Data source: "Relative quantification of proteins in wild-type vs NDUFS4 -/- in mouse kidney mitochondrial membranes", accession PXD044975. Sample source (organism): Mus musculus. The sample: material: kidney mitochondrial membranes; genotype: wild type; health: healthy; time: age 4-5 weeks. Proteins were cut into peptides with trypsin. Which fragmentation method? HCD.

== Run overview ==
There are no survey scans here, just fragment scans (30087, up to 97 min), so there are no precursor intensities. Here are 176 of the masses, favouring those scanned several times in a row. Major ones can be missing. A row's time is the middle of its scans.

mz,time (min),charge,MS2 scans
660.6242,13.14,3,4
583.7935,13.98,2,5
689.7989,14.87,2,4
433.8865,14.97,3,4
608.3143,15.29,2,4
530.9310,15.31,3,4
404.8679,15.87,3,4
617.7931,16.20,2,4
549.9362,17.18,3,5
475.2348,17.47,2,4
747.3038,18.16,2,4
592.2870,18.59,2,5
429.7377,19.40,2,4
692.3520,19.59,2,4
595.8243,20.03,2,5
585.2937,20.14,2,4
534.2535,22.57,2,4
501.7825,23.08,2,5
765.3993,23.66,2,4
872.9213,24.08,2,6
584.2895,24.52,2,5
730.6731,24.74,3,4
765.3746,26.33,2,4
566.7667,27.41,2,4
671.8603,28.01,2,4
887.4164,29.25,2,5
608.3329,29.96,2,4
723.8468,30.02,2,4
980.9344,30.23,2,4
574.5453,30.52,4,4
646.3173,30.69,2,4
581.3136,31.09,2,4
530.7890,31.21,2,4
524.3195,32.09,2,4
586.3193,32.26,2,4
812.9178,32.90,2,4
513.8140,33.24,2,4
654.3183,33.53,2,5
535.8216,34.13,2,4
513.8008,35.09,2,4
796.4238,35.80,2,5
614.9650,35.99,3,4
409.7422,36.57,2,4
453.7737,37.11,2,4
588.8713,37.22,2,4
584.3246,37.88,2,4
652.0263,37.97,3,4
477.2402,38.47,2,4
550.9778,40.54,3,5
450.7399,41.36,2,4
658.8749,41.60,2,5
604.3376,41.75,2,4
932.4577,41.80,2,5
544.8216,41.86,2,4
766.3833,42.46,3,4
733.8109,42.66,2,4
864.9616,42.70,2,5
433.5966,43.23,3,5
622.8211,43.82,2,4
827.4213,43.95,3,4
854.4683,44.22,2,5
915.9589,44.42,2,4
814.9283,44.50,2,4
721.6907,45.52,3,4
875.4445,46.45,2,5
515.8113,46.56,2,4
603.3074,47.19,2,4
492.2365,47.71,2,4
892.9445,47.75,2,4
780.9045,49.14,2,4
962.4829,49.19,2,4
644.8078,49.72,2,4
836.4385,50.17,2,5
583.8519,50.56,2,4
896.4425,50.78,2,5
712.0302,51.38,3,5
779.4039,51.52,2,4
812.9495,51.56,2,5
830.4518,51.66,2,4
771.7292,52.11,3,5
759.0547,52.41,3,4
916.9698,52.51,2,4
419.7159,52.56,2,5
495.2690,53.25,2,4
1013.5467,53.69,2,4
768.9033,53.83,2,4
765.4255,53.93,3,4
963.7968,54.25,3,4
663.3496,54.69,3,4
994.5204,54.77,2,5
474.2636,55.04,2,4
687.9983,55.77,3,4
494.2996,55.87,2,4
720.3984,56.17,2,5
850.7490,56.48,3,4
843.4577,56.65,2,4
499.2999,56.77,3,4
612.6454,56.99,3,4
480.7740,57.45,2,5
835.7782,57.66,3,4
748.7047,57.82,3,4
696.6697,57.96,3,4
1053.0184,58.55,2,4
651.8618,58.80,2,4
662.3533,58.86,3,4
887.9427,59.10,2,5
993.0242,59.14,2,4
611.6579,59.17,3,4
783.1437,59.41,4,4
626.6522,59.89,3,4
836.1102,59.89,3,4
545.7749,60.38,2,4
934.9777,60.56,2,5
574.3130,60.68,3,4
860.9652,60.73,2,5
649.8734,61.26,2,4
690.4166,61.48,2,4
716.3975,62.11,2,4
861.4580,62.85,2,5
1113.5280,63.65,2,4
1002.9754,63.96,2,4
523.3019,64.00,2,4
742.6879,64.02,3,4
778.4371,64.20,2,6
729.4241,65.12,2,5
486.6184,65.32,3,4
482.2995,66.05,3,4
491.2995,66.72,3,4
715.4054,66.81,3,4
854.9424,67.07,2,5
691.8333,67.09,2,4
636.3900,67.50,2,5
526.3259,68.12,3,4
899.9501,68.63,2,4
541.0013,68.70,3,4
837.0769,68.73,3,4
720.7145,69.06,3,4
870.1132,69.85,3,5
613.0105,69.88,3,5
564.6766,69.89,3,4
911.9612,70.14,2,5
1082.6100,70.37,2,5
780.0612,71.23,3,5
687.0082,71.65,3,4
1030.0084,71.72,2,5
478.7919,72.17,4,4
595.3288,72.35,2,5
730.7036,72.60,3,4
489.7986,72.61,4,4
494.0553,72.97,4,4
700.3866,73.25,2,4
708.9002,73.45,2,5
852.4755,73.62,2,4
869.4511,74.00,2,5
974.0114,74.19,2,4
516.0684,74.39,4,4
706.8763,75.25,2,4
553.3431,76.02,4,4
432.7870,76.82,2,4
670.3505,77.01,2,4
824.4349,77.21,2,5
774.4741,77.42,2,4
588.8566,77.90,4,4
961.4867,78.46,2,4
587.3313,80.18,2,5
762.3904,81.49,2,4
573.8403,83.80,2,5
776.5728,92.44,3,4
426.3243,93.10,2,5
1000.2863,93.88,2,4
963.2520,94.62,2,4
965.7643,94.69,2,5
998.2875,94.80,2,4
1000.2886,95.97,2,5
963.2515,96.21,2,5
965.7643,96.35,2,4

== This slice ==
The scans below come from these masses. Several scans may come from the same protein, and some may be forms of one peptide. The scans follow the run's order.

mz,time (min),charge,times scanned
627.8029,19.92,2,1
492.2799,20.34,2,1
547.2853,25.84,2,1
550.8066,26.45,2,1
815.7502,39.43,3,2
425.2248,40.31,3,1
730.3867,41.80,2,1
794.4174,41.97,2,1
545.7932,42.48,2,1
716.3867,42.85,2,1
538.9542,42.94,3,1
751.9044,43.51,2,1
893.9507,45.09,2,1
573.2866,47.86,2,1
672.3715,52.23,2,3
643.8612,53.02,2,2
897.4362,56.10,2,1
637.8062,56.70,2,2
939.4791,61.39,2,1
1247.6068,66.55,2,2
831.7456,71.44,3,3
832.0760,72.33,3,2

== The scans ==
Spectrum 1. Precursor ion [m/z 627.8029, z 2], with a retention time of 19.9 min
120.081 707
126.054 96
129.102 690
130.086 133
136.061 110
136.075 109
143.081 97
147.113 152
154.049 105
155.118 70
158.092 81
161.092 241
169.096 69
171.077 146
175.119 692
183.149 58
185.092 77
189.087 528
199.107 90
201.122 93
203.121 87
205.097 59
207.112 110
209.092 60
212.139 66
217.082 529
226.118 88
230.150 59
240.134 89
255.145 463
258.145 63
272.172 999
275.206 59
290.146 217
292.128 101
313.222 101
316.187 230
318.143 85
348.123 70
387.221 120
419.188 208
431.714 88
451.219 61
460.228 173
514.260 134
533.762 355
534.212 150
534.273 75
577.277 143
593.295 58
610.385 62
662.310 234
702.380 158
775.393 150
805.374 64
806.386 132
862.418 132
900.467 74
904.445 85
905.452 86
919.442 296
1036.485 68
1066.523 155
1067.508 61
Matches:
#1 TSFGSLKDEDR, 0.99
Marked peaks: imm(F) 120.081 | y1 175.119 | b2 189.087 | y9^2 533.762 | y8 919.442 | a2 161.092 | y5 662.310 | y2 290.146 | y3 419.188 | y8^2 460.228 | y9 1066.523 | y6 775.393 | y4 534.212 | b2-H2O 171.077 | y10^2 577.277 | y7 862.418 | internal-SFG 292.128 | internal-SL 201.122 | internal-GSL-H2O 240.134 | y7^2 431.714 | b3-H2O 318.143 | y1-NH3 158.092 | internal-GSL 258.145 | y8-H2O^2 451.219 | internal-FG 205.097 | b6 593.295

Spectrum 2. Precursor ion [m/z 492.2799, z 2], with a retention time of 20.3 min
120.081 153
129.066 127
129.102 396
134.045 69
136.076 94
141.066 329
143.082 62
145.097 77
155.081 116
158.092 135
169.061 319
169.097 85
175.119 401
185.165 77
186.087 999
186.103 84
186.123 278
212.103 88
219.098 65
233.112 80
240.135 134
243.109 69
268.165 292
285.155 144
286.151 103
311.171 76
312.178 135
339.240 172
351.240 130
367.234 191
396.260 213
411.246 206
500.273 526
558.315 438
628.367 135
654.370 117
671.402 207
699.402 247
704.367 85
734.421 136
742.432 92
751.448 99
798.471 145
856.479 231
Matches:
#1 ANVAKPGLVD, 0.99
Marked peaks: b2 186.087 | y5 500.273 | b2-NH3 169.061 | internal-PGL 268.165 | y7 699.402 | internal-VAKP 396.260 | internal-PGLV 367.234 | y8 798.471 | b3 285.155 | b8-NH3 734.421 | a2 158.092 | y6 628.367 | b8 751.448 | y2 233.112 | b7-NH3^2 311.171 | y1 134.045

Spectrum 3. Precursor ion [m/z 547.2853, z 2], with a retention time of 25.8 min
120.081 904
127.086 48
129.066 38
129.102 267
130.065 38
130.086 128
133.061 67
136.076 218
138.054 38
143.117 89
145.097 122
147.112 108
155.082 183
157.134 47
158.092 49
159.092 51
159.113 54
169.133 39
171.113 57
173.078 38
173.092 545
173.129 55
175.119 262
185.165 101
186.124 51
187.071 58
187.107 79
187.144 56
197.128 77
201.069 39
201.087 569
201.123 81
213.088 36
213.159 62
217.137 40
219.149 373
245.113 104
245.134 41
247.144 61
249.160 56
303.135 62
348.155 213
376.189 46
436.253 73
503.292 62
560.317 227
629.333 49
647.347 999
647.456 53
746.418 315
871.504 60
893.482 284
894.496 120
Matches:
#1 AEFVSGSQLR, 0.99
Marked peaks: y6 647.347 | imm(F) 120.081 | b2 201.087 | a2 173.092 | internal-FV-CO 219.149 | y7 746.418 | y8 893.482 | y1 175.119 | y5 560.317 | b3 348.155 | internal-VS 187.107 | y4 503.292 | internal-FV 247.144 | internal-VS-CO 159.113 | y6-H2O 629.333 | y1-NH3 158.092 | internal-EFV 376.189

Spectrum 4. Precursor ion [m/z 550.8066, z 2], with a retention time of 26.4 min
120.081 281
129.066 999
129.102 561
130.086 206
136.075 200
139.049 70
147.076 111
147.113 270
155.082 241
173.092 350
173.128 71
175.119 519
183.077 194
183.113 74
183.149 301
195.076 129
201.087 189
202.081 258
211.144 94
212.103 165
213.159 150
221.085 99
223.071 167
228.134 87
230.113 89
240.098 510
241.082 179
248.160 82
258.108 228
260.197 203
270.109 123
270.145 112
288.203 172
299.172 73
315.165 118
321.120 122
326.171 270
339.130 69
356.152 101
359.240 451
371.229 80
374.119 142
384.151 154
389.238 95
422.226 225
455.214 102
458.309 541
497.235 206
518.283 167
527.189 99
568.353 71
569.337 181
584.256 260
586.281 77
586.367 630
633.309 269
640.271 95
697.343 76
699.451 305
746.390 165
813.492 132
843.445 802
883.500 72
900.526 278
Matches:
#1 EASNLQVAIR, 0.99
Marked peaks: y5 586.367 | y4 458.309 | y1 175.119 | y3 359.240 | a2 173.092 | y6 699.451 | y8 900.526 | b5-H2O 497.235 | b2-H2O 183.077 | b2 201.087 | y5-NH3 569.337 | y2 288.203 | b4-H2O 384.151 | y7 813.492 | b3-H2O 270.109 | internal-SNL 315.165 | internal-QVA 299.172 | y8-NH3 883.500

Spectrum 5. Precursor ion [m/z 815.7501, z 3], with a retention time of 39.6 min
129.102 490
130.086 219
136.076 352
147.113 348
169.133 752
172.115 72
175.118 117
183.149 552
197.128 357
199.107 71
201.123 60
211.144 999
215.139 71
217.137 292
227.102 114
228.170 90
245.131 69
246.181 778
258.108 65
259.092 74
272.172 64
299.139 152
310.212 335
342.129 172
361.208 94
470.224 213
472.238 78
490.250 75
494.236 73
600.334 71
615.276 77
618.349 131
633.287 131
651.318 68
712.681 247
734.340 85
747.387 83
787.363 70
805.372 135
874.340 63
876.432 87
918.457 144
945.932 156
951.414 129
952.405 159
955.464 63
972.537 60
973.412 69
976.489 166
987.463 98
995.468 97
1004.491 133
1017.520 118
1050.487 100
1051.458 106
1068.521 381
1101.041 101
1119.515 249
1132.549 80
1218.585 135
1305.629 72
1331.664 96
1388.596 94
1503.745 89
Matches:
#1 IPVPEDKYTALVDQEEKEDVK, 0.99
Marked peaks: b2 211.144 | y2 246.181 | internal-PV-CO 169.133 | a2 183.149 | y1-H2O 129.102 | y18^2 1068.521 | internal-PV 197.128 | imm(Y) 136.076 | y1 147.113 | b3 310.212 | y9 1119.515 | y18^3 712.681 | y1-NH3 130.086 | internal-PEDK 470.224 | internal-PED 342.129 | y10 1218.585 | y8 1004.491 | internal-PEDKY 633.287 | y5 618.349 | internal-PE 227.102 | y8-NH3 987.463 | y11 1331.664 | y3 361.208 | y2-H2O 228.170 | y13 1503.745 | y7 876.432 | y6 747.387 | y4-H2O 472.238 | y4 490.250 | internal-EE 259.092 | y8-NH3^2 494.236 | internal-PE-CO 199.107 | y5-H2O 600.334 | internal-QE 258.108 | y16^2 955.464

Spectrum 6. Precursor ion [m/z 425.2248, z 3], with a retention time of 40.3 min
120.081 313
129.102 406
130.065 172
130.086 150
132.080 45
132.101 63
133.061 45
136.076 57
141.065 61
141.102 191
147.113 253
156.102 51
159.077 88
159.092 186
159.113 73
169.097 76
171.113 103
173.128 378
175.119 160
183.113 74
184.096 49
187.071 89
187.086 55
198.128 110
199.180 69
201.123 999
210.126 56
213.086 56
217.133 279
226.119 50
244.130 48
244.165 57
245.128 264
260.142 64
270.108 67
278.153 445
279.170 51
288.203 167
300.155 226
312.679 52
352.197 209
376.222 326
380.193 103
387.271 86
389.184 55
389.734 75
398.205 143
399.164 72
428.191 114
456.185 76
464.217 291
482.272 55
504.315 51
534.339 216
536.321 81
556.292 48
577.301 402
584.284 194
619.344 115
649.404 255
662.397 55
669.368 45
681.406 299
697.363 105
Matches:
#1 KGPDWILGEMK, 0.99
Marked peaks: y2 278.153 | y1-H2O 129.102 | y5 577.301 | y4 464.217 | y1 147.113 | internal-LGE 300.155 | b5 584.284 | imm(W) 159.092 | y1-NH3 130.086 | b4 398.205 | b6 697.363 | b4-H2O 380.193 | internal-GPDW 456.185 | b2-NH3 169.097 | internal-PDW 399.164 | internal-GPD 270.108 | y2-H2O 260.142 | y3-H2O 389.184 | a5 556.292 | a6 669.368

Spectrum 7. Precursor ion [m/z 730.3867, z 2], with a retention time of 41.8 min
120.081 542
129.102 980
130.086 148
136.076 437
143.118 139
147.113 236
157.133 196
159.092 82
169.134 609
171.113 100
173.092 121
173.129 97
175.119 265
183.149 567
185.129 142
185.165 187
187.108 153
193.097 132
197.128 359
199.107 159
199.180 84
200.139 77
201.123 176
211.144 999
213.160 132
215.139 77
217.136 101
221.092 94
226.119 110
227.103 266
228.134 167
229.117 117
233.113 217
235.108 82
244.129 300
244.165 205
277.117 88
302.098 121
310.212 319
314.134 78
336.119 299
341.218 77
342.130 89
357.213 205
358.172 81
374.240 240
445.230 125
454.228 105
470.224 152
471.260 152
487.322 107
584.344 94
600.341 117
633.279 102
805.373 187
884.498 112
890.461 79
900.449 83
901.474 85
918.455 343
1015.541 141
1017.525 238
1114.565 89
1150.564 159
Matches: not identified

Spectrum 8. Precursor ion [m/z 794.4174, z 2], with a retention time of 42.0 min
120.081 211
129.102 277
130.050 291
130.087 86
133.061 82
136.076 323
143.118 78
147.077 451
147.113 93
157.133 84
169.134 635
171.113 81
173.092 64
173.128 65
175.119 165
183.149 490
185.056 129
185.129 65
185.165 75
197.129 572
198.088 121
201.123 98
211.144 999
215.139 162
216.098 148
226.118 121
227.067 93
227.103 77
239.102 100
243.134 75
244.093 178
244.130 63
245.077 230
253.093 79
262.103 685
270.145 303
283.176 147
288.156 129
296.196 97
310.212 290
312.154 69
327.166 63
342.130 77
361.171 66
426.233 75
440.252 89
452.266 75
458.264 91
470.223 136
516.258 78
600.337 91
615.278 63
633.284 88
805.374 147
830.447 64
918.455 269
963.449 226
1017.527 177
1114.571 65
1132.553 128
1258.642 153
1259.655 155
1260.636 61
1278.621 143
Compared with scan 5, this peptide measures about 857.41 Da lighter. The peaks in common include scan 5's b2 and b3. Moved by the same mass: scan 5's y9 to 262.103 (y2 here), y10 to 361.171 (y3 here).
Matches:
#1 IPVPEDKYTALVDQ, 0.85
#2 another sequence or form, 0.15
Marked peaks: b2 211.144 | y2 262.103 | a2 183.149 | y1 147.077 | imm(Y) 136.076 | y1-NH3 130.050 | b3 310.212 | y2-NH3 245.077 | y2-H2O 244.093 | y11 1278.621 | internal-PEDK 470.223 | internal-PEDKY 633.284 | internal-PED 342.130 | y3 361.171 | b10 1114.571

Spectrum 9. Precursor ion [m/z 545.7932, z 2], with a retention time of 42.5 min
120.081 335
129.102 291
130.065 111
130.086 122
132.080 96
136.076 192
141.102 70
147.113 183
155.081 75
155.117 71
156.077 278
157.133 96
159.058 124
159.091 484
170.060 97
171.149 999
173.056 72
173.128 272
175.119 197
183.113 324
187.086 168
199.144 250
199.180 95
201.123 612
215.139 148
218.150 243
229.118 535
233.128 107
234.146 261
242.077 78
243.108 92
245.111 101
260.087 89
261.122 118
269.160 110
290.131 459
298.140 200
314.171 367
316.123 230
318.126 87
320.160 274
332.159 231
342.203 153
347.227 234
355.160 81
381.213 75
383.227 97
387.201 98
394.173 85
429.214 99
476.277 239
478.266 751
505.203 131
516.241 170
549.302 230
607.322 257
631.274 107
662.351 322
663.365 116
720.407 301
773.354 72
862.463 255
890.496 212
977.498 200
Matches:
#1 IDSLWEISK, 0.99
Marked peaks: a2 201.123 | b2 229.118 | imm(W) 159.091 | y5 662.351 | y1-H2O 129.102 | y2 234.146 | y7 862.463 | y4 476.277 | y3 347.227 | b3-H2O 298.140 | y8 977.498 | y1 147.113 | internal-SLWE 516.241 | y1-NH3 130.086 | internal-LWE 429.214 | internal-SLW 387.201

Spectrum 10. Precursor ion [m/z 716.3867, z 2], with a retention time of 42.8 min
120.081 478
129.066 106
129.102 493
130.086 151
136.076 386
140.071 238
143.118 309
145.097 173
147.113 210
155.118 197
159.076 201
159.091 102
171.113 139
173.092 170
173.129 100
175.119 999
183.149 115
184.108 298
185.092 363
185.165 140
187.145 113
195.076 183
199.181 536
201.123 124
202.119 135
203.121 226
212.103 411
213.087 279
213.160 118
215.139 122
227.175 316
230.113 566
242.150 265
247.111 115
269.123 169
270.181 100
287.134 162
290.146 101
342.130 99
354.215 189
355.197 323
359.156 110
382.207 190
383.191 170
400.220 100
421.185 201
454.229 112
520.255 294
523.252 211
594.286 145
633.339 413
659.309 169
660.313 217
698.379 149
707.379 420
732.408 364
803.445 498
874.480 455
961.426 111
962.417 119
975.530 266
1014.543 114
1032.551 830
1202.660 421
Matches:
#1 QTGLGTAAVIVMDR, 0.99
Marked peaks: y1 175.119 | y10 1032.551 | b2 230.113 | y7 803.445 | y8 874.480 | y12 1202.660 | parent-H2O^2 707.379 | y5 633.339 | b2-H2O 212.103 | y6 732.408 | internal-GL-CO 143.118 | y4 520.255 | b2-NH3 213.087 | y9 975.530 | internal-AAV 242.150 | y3 421.185 | internal-TG 159.076 | b4-H2O 382.207 | internal-TA-CO 145.097 | internal-TA 173.092 | b4-NH3 383.191 | b3-H2O 269.123 | b3 287.134 | internal-VI-CO 185.165 | internal-GL 171.113 | a2 202.119 | internal-VI 213.160 | y10-H2O 1014.543 | y2 290.146 | b4 400.220

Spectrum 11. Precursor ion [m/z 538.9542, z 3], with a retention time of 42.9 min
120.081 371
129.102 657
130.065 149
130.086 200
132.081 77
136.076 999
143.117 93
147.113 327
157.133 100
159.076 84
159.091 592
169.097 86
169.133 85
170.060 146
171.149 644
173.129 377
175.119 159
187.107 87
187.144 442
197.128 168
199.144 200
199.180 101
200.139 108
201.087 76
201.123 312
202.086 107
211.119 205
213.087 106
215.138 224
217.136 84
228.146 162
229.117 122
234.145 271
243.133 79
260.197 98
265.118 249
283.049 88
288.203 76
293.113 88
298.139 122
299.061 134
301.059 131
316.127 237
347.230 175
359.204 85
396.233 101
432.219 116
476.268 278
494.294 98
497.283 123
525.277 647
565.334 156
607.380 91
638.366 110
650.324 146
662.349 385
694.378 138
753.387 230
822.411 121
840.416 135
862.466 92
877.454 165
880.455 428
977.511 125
Relative to scan 9, this peptide measures about 524.27 Da heavier. Recurring here: that scan's y1, y2, y3, y4, y5, y7 and y8. Moved by the same mass: scan 9's b2 to 753.387 (b7 here).
Matches:
#1 ARPAEIDSLWEISK, 0.99
Marked peaks: y1-H2O 129.102 | b5 525.277 | imm(W) 159.091 | y5 662.349 | y1 147.113 | y4 476.268 | y2 234.145 | b7 753.387 | b2-NH3 211.119 | y1-NH3 130.086 | y3 347.230 | b2 228.146 | b8 840.416 | y8 977.511 | a5 497.283 | internal-PAE 298.139 | b8-H2O 822.411 | b6 638.366 | b4 396.233 | y7 862.466

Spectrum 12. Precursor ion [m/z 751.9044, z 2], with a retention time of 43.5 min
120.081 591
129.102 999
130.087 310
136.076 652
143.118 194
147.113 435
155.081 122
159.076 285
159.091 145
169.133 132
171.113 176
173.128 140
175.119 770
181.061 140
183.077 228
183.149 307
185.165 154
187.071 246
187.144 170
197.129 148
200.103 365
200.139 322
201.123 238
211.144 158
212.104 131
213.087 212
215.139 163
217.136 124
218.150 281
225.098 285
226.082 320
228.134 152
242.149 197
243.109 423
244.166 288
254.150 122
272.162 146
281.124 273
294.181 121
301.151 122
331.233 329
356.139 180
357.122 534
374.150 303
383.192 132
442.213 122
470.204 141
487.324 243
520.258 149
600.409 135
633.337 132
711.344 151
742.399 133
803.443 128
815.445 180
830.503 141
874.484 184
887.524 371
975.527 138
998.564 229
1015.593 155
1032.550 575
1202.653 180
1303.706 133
Against scan 10, this peptide measures about 71.04 Da heavier. Recurring here: that scan's y1, y4, y5, y7, y8, y9, y10 and y12. Shifted by that mass: scan 10's b2 to 301.151 (b3 here).
Matches:
#1 AQTGLGTAAVIVMDR, 0.99
Marked peaks: y1 175.119 | y10 1032.550 | b2 200.103 | b2-NH3 183.077 | y8 874.484 | y12 1202.653 | y4 520.258 | y9 975.527 | y13 1303.706 | y5 633.337 | y7 803.443 | b3 301.151
Likely also present: QNMLQGTEIGVLAK, 2+, precursor 751.41. Ions: y1 147.113 | y2 218.150 | b2 243.109 | y3 331.233 | b3 374.150 | y5 487.324 | y6 600.409 | y8 830.503 | y9 887.524

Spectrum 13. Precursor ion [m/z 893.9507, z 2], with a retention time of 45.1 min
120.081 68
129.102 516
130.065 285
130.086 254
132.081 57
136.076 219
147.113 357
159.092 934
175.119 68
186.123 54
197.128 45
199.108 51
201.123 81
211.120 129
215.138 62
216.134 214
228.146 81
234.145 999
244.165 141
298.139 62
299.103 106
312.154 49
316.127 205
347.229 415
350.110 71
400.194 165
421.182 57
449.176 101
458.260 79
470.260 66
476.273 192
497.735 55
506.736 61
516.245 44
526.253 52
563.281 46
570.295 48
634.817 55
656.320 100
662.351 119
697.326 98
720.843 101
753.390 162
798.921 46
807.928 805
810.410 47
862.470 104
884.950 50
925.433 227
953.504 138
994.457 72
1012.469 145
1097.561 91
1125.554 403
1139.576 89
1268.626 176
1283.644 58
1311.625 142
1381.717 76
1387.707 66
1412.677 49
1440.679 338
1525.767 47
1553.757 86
Against scan 11, this peptide measures about 172.05 Da heavier. Recurring here: that scan's y1, y2, y3, y4, y5 and y7. Moved by the same mass: scan 11's b2 to 400.194 (b4 here), b5 to 697.326 (b7 here), b6 to 810.410 (b8 here), b7 to 925.433 (b9 here), b8 to 1012.469 (b10 here).
Matches:
#1 GDARPAEIDSLWEISK, 0.99
Marked peaks: y2 234.145 | imm(W) 159.092 | y14^2 807.928 | y1-H2O 129.102 | y3 347.229 | b11 1125.554 | y1 147.113 | b13 1440.679 | y1-NH3 130.086 | b9 925.433 | y2-H2O 216.134 | internal-WE 316.127 | y4 476.273 | b4 400.194 | b10 1012.469 | b12 1311.625 | y5 662.351 | y7 862.470 | b13^2 720.843 | b12^2 656.320 | b7 697.326 | a11 1097.561 | b14 1553.757 | internal-SL 201.123 | internal-AR 228.146 | y4-H2O 458.260 | b10-H2O 994.457 | y12 1387.707 | internal-PAE 298.139 | b10^2 506.736 | a12 1283.644 | b10-H2O^2 497.735 | internal-PAEID 526.253 | parent-H2O^2 884.950 | a13 1412.677 | b8 810.410 | a14 1525.767 | b11^2 563.281 | y14-H2O^2 798.921 | internal-SLWE 516.245

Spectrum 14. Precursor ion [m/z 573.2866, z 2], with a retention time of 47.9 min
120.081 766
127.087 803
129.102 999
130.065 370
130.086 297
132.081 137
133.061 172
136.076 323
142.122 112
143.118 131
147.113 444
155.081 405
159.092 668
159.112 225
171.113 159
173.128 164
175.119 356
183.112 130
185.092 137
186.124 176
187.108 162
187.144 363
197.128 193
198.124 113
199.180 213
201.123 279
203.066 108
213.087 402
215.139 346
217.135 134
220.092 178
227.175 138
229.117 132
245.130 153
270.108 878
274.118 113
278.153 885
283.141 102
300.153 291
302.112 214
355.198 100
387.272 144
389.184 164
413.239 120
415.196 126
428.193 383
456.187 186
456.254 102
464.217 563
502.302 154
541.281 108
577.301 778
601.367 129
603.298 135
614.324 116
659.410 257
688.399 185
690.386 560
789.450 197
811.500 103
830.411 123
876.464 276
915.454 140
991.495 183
Relative to scan 6, this peptide measures about 128.09 Da lighter. Recurring here: that scan's y1, y2, y4 and y5. Moved by the same mass: scan 6's b4 to 270.108 (b3 here), b5 to 456.187 (b4 here).
Matches:
#1 GPDWILGEMK, 0.99
Marked peaks: y1-H2O 129.102 | y2 278.153 | b3 270.108 | a2 127.087 | y5 577.301 | imm(W) 159.092 | y4 464.217 | y6 690.386 | y1 147.113 | b2 155.081 | internal-PD 213.087 | a4 428.193 | y1-NH3 130.086 | internal-LGE 300.153 | y7 876.464 | internal-DW 302.112 | internal-IL-CO 199.180 | b4 456.187 | y8 991.495 | y3-H2O 389.184 | internal-LG 171.113 | internal-IL 227.175 | internal-PD-CO 185.092 | internal-LG-CO 143.118 | internal-DWI 415.196 | internal-ILGE 413.239 | internal-DW-CO 274.118

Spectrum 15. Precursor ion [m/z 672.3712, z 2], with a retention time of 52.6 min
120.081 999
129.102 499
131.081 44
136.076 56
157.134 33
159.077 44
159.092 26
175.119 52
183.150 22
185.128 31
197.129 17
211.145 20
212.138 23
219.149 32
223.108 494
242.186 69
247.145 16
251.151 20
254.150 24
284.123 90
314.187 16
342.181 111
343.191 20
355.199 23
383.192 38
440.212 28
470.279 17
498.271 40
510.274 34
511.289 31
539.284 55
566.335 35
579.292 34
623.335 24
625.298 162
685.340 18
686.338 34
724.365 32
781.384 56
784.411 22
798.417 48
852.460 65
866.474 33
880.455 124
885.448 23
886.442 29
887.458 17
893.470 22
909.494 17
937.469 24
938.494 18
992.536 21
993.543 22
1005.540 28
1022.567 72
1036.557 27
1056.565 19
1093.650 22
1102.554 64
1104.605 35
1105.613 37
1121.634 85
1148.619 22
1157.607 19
Matches:
#1 LKPPFPADVGVFG, 0.50
#2 another sequence or form, 0.50
Marked peaks: imm(F) 120.081 | y2 223.108 | internal-PPFPAD 625.298 | internal-PPF 342.181 | internal-PAD 284.123 | b11 1121.634 | b10 1022.567 | b2 242.186 | y11 1102.554 | internal-PADVGV 539.284 | internal-PADV 383.192 | b11-NH3 iso1 1105.613 | b11-NH3 1104.605 | b5-NH3 566.335 | internal-PPFPA 510.274 | b8 866.474 | internal-VF-CO 219.149 | b10-NH3 1005.540 | internal-PADVG 440.212 | internal-KPPF 470.279 | internal-VF 247.145

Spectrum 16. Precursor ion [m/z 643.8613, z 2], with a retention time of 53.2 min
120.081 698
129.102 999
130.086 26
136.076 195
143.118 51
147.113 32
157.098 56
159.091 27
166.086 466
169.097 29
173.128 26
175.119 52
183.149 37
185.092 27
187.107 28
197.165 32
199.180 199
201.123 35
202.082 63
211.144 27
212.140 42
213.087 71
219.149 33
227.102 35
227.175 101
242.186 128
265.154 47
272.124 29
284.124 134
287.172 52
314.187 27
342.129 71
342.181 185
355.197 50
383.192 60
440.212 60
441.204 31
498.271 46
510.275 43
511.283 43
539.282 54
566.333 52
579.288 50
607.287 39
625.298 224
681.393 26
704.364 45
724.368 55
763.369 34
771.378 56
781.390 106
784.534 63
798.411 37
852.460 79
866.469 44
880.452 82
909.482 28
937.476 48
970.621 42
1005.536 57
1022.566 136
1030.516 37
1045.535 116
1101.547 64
Matches:
#1 LKPPFPADVGVF, 0.70
#2 another sequence or form, 0.30
Marked peaks: imm(F) 120.081 | y1 166.086 | internal-PPFPAD 625.298 | internal-PPF 342.181 | b10 1022.566 | internal-PAD 284.124 | b2 242.186 | y10 1045.535 | internal-PADV 383.192 | internal-PADVG 440.212 | b10-NH3 1005.536 | internal-PADVGV 539.282 | b5-NH3 566.333 | y2 265.154 | y7 704.364 | b8 866.469 | internal-PPFPA 510.275 | internal-DVG 272.124

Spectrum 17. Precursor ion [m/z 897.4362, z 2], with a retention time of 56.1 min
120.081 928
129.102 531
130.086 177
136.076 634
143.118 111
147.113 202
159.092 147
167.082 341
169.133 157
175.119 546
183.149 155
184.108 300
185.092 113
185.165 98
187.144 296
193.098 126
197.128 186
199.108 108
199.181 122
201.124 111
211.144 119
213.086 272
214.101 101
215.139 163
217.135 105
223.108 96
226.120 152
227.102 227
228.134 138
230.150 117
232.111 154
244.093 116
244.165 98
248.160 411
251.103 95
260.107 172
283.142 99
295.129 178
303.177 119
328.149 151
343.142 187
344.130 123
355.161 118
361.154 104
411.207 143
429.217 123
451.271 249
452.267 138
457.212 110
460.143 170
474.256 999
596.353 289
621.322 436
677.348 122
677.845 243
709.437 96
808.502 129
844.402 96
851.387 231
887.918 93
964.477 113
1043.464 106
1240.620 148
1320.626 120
Matches:
#1 QMTIDDLNEIFPETK, 0.90
Marked peaks: y4 474.256 | imm(F) 120.081 | y1-H2O 129.102 | y5 621.322 | y2 248.160 | y1 147.113 | b3-H2O 343.142 | y1-NH3 130.086 | b2 260.107 | a2 232.111 | internal-PET 328.149 | b3-NH3 344.130 | b11 1320.626 | y2-H2O 230.150 | b4-NH3 457.212 | b3 361.154

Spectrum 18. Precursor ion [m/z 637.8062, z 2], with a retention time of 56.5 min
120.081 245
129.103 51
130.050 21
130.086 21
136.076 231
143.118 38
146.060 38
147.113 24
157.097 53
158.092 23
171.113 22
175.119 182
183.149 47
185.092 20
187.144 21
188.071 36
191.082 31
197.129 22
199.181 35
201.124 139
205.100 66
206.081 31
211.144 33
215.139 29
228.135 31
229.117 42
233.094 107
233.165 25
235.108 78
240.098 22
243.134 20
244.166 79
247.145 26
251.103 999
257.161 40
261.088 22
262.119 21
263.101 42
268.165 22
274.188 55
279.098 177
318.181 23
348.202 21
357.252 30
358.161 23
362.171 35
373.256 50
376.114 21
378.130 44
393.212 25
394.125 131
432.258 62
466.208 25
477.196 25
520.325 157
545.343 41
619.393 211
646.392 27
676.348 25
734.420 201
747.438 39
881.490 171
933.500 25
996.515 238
Matches:
#1 DYDFDVFVVR, 0.99
Marked peaks: a2 251.103 | imm(F) 120.081 | y8 996.515 | imm(Y) 136.076 | y5 619.393 | y6 734.420 | y1 175.119 | b2 279.098 | y7 881.490 | y4 520.325 | b3 394.125 | internal-DF-CO 235.108 | y2 274.188 | y3 373.256 | internal-DFD 378.130 | internal-DF 263.101 | y2-NH3 257.161 | internal-FDV 362.171 | internal-VF 247.145 | internal-DFDV 477.196 | y1-NH3 158.092 | b2-H2O 261.088 | b3-H2O 376.114

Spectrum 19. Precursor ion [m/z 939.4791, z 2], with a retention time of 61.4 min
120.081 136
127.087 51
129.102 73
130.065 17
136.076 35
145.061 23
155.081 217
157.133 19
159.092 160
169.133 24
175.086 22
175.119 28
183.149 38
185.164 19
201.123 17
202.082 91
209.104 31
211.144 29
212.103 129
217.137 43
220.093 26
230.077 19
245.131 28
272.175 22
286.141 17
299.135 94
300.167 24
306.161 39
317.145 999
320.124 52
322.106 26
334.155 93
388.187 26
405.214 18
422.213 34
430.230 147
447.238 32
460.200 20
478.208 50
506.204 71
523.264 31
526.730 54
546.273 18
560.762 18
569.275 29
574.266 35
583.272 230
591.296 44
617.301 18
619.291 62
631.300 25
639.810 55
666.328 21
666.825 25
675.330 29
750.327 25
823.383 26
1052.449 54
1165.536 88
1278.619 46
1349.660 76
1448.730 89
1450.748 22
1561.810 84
Matches:
#1 HAGGVTGGWDNLLAVIPGGS, 0.99
Marked peaks: y4 317.145 | b12^2 583.272 | internal-PG 155.081 | imm(W) 159.092 | y5 430.230 | internal-PGG 212.103 | y4-H2O 299.135 | y3-H2O 202.082 | b15 1448.730 | b12 1165.536 | b16 1561.810 | b14 1349.660 | b8-H2O 619.291 | b13^2 639.810 | b11^2 526.730 | b11 1052.449 | internal-PG-CO 127.087 | b13 1278.619 | internal-IP-CO 183.149 | b12-H2O^2 574.266 | b5 422.213 | b2 209.104 | b6 523.264 | b14^2 675.330 | internal-IP 211.144 | b9 823.383 | y3 220.093 | b13-NH3^2 631.300 | b14-NH3^2 666.825 | y2-H2O 145.061 | b14-H2O^2 666.328 | internal-DN 230.077 | internal-VT 201.123

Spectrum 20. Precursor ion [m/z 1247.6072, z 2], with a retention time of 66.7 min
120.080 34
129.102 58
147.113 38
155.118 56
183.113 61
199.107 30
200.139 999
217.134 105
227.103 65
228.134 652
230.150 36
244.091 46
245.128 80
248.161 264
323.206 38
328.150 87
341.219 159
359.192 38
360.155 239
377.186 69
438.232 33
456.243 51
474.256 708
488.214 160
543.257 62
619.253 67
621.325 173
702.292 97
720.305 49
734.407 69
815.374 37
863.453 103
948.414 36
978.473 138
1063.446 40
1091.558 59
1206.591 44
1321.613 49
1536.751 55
Relative to scan 17, the neutral mass is about 700.34 Da heavier. Recurring here: that scan's y1, y2, y4 and y5.
Matches:
#1 NIIPFDQMTIDDLN[Deamidated]EIFPETK, 0.99
Marked peaks: a2 200.139 | y4 474.256 | b2 228.134 | y2 248.161 | internal-PFD 360.155 | y5 621.325 | internal-PFDQ 488.214 | b3 341.219 | y8 978.473 | internal-PF-CO 217.134 | y7 863.453 | internal-PET 328.150 | internal-PF 245.128 | y6 734.407 | internal-PFDQM 619.253 | internal-PE 227.103 | y9 1091.558 | y1-H2O 129.102 | y4-H2O 456.243 | y11 1321.613 | internal-PFDQMT 720.305 | internal-DQ 244.091 | y10 1206.591 | b3-H2O 323.206 | y3-H2O 359.192 | y1 147.113 | y2-H2O 230.150 | imm(F) 120.080 | internal-PE-CO 199.107

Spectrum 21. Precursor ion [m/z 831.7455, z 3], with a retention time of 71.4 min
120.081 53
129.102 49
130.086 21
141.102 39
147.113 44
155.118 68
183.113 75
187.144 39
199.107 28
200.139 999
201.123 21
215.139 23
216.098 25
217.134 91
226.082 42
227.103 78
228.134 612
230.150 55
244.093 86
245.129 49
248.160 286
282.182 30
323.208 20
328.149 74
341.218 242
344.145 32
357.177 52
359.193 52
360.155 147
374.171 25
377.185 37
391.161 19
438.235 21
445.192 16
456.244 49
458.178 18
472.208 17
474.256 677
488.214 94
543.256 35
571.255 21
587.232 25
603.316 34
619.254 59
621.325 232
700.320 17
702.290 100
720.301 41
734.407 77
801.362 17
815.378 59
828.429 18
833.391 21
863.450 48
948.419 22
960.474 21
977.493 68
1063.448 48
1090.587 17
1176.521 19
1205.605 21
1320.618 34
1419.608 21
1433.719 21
Against scan 20, this peptide measures about 0.99 Da lighter. Shared peaks include that scan's b2, b3, y1, y2, y4, y5, y6 and y7. Shifted by that mass: scan 20's y8 to 977.493, y9 to 1090.587, y10 to 1205.605.
Matches:
#1 NIIPFDQMTIDDLNEIFPETK, 0.99
Marked peaks: a2 200.139 | y4 474.256 | b2 228.134 | y2 248.160 | b3 341.218 | y5 621.325 | internal-PFD 360.155 | internal-PFDQ 488.214 | internal-PF-CO 217.134 | internal-DQ 244.093 | internal-PE 227.103 | y6 734.407 | internal-PET 328.149 | y8 977.493 | internal-PFDQM 619.254 | y2-H2O 230.150 | imm(F) 120.081 | internal-LNE 357.177 | y3-H2O 359.193 | y1-H2O 129.102 | internal-PF 245.129 | y4-H2O 456.244 | y7 863.450 | y1 147.113 | internal-PFDQMT 720.301 | internal-TI-CO 187.144 | internal-IDD 344.145 | internal-PE-CO 199.107 | internal-FPE 374.171 | internal-DQ-CO 216.098 | internal-TI 215.139 | y8-NH3 960.474 | y10 1205.605 | y1-NH3 130.086 | y12 1433.719 | b3-H2O 323.208 | internal-FDQ 391.161 | b7 828.429 | y9 1090.587 | internal-TIDD 445.192

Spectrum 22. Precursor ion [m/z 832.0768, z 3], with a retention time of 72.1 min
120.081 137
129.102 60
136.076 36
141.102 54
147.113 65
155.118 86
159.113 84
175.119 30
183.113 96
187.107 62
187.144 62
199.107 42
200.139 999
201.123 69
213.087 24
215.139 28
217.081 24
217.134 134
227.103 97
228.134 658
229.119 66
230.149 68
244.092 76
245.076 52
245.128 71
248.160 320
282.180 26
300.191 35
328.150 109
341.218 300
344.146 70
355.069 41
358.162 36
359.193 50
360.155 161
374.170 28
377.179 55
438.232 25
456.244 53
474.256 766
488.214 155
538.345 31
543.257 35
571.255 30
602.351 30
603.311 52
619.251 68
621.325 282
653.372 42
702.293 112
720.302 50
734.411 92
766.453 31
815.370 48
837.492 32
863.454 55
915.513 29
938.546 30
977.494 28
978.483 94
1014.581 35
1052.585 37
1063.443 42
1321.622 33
The same neutral mass as scan 20, at another charge, but 5 min later. The peaks in common include scan 20's y1, y2, y4, y5, y6, y7, y8 and y11.
Matches:
#1 NIIPFDQMTIDDLN[Deamidated]EIFPETK, 0.90
#2 NIIPFDQMTIDDLNEIFPETK as its M+1 isotope, 0.05
The 1 Da shift has two readings: isotope or deamidation.
Marked peaks (best match): a2 200.139 | y4 474.256 | b2 228.134 | y2 248.160 | b3 341.218 | y5 621.325 | internal-PFD 360.155 | internal-PFDQ 488.214 | imm(F) 120.081 | internal-PF-CO 217.134 | internal-PET 328.150 | internal-PE 227.103 | y8 978.483 | y6 734.411 | internal-DQ 244.092 | internal-PF 245.128 | internal-IDD 344.146 | internal-PFDQM 619.251 | y2-H2O 230.149 | y4-NH3^2 229.119 | y1 147.113 | internal-TI-CO 187.144 | y1-H2O 129.102 | y7 863.454 | y4-H2O 456.244 | internal-N[Deamidated]E 245.076 | y5-H2O 603.311 | y3-H2O 359.193 | internal-PFDQMT 720.302 | internal-PE-CO 199.107 | internal-LN[Deamidated]E 358.162 | y11 1321.622 | internal-FPE 374.170 | internal-TI 215.139 | internal-N[Deamidated]E-CO 217.081

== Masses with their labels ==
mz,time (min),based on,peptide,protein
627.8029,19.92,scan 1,TSFGSLKDEDR,Ndufv1
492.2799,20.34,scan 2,ANVAKPGLVD,Atp5pd
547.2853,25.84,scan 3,AEFVSGSQLR,Atp5pd
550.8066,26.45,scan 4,EASNLQVAIR,Ndufv1
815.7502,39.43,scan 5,IPVPEDKYTALVDQEEKEDVK,Atp5pd
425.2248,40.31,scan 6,KGPDWILGEMK,Ndufv1
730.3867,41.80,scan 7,unassigned,-
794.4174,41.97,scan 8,IPVPEDKYTALVDQ,Atp5pd
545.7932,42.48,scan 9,IDSLWEISK,Ndufv1
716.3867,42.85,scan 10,QTGLGTAAVIVMDR,Ndufv1
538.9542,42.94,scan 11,ARPAEIDSLWEISK,Ndufv1
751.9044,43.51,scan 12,AQTGLGTAAVIVMDR,Ndufv1
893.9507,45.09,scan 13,GDARPAEIDSLWEISK,Ndufv1
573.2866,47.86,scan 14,GPDWILGEMK,Ndufv1
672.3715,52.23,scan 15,LKPPFPADVGVFG (uncertain),"Ndufv1, if the peptide is right"
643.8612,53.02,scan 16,LKPPFPADVGVF (uncertain),"Ndufv1, if the peptide is right"
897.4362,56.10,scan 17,QMTIDDLNEIFPETK,Atp5pd
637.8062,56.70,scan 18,DYDFDVFVVR,Ndufv1
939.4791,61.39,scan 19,HAGGVTGGWDNLLAVIPGGS,Ndufv1
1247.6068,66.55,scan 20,NIIPFDQMTIDDLN[Deamidated]EIFPETK,Atp5pd
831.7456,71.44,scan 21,NIIPFDQMTIDDLNEIFPETK,Atp5pd
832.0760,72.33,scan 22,NIIPFDQMTIDDLN[Deamidated]EIFPETK,Atp5pd

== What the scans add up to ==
- Scans 1, 4, 6, 9, 10, 11, 12, 13, 14, 18 and 19: 11 peptides of NADH dehydrogenase [ubiquinone] flavoprotein 1, mitochondrial (Ndufv1, Q91YT0). These scans cover residues 30-40, 71-81, 165-174, 190-199, 303-322, 345-359 and 402-417 of its 464 residues. Scans 15 and 16 may belong here too.
- Scans 2, 3, 5, 8, 17, 20, 21 and 22: 6 peptides of ATP synthase peripheral stalk subunit d, mitochondrial (Atp5pd, Q9DCX2). These scans cover residues 59-68, 79-99, 102-111 and 124-144 of its 161 residues.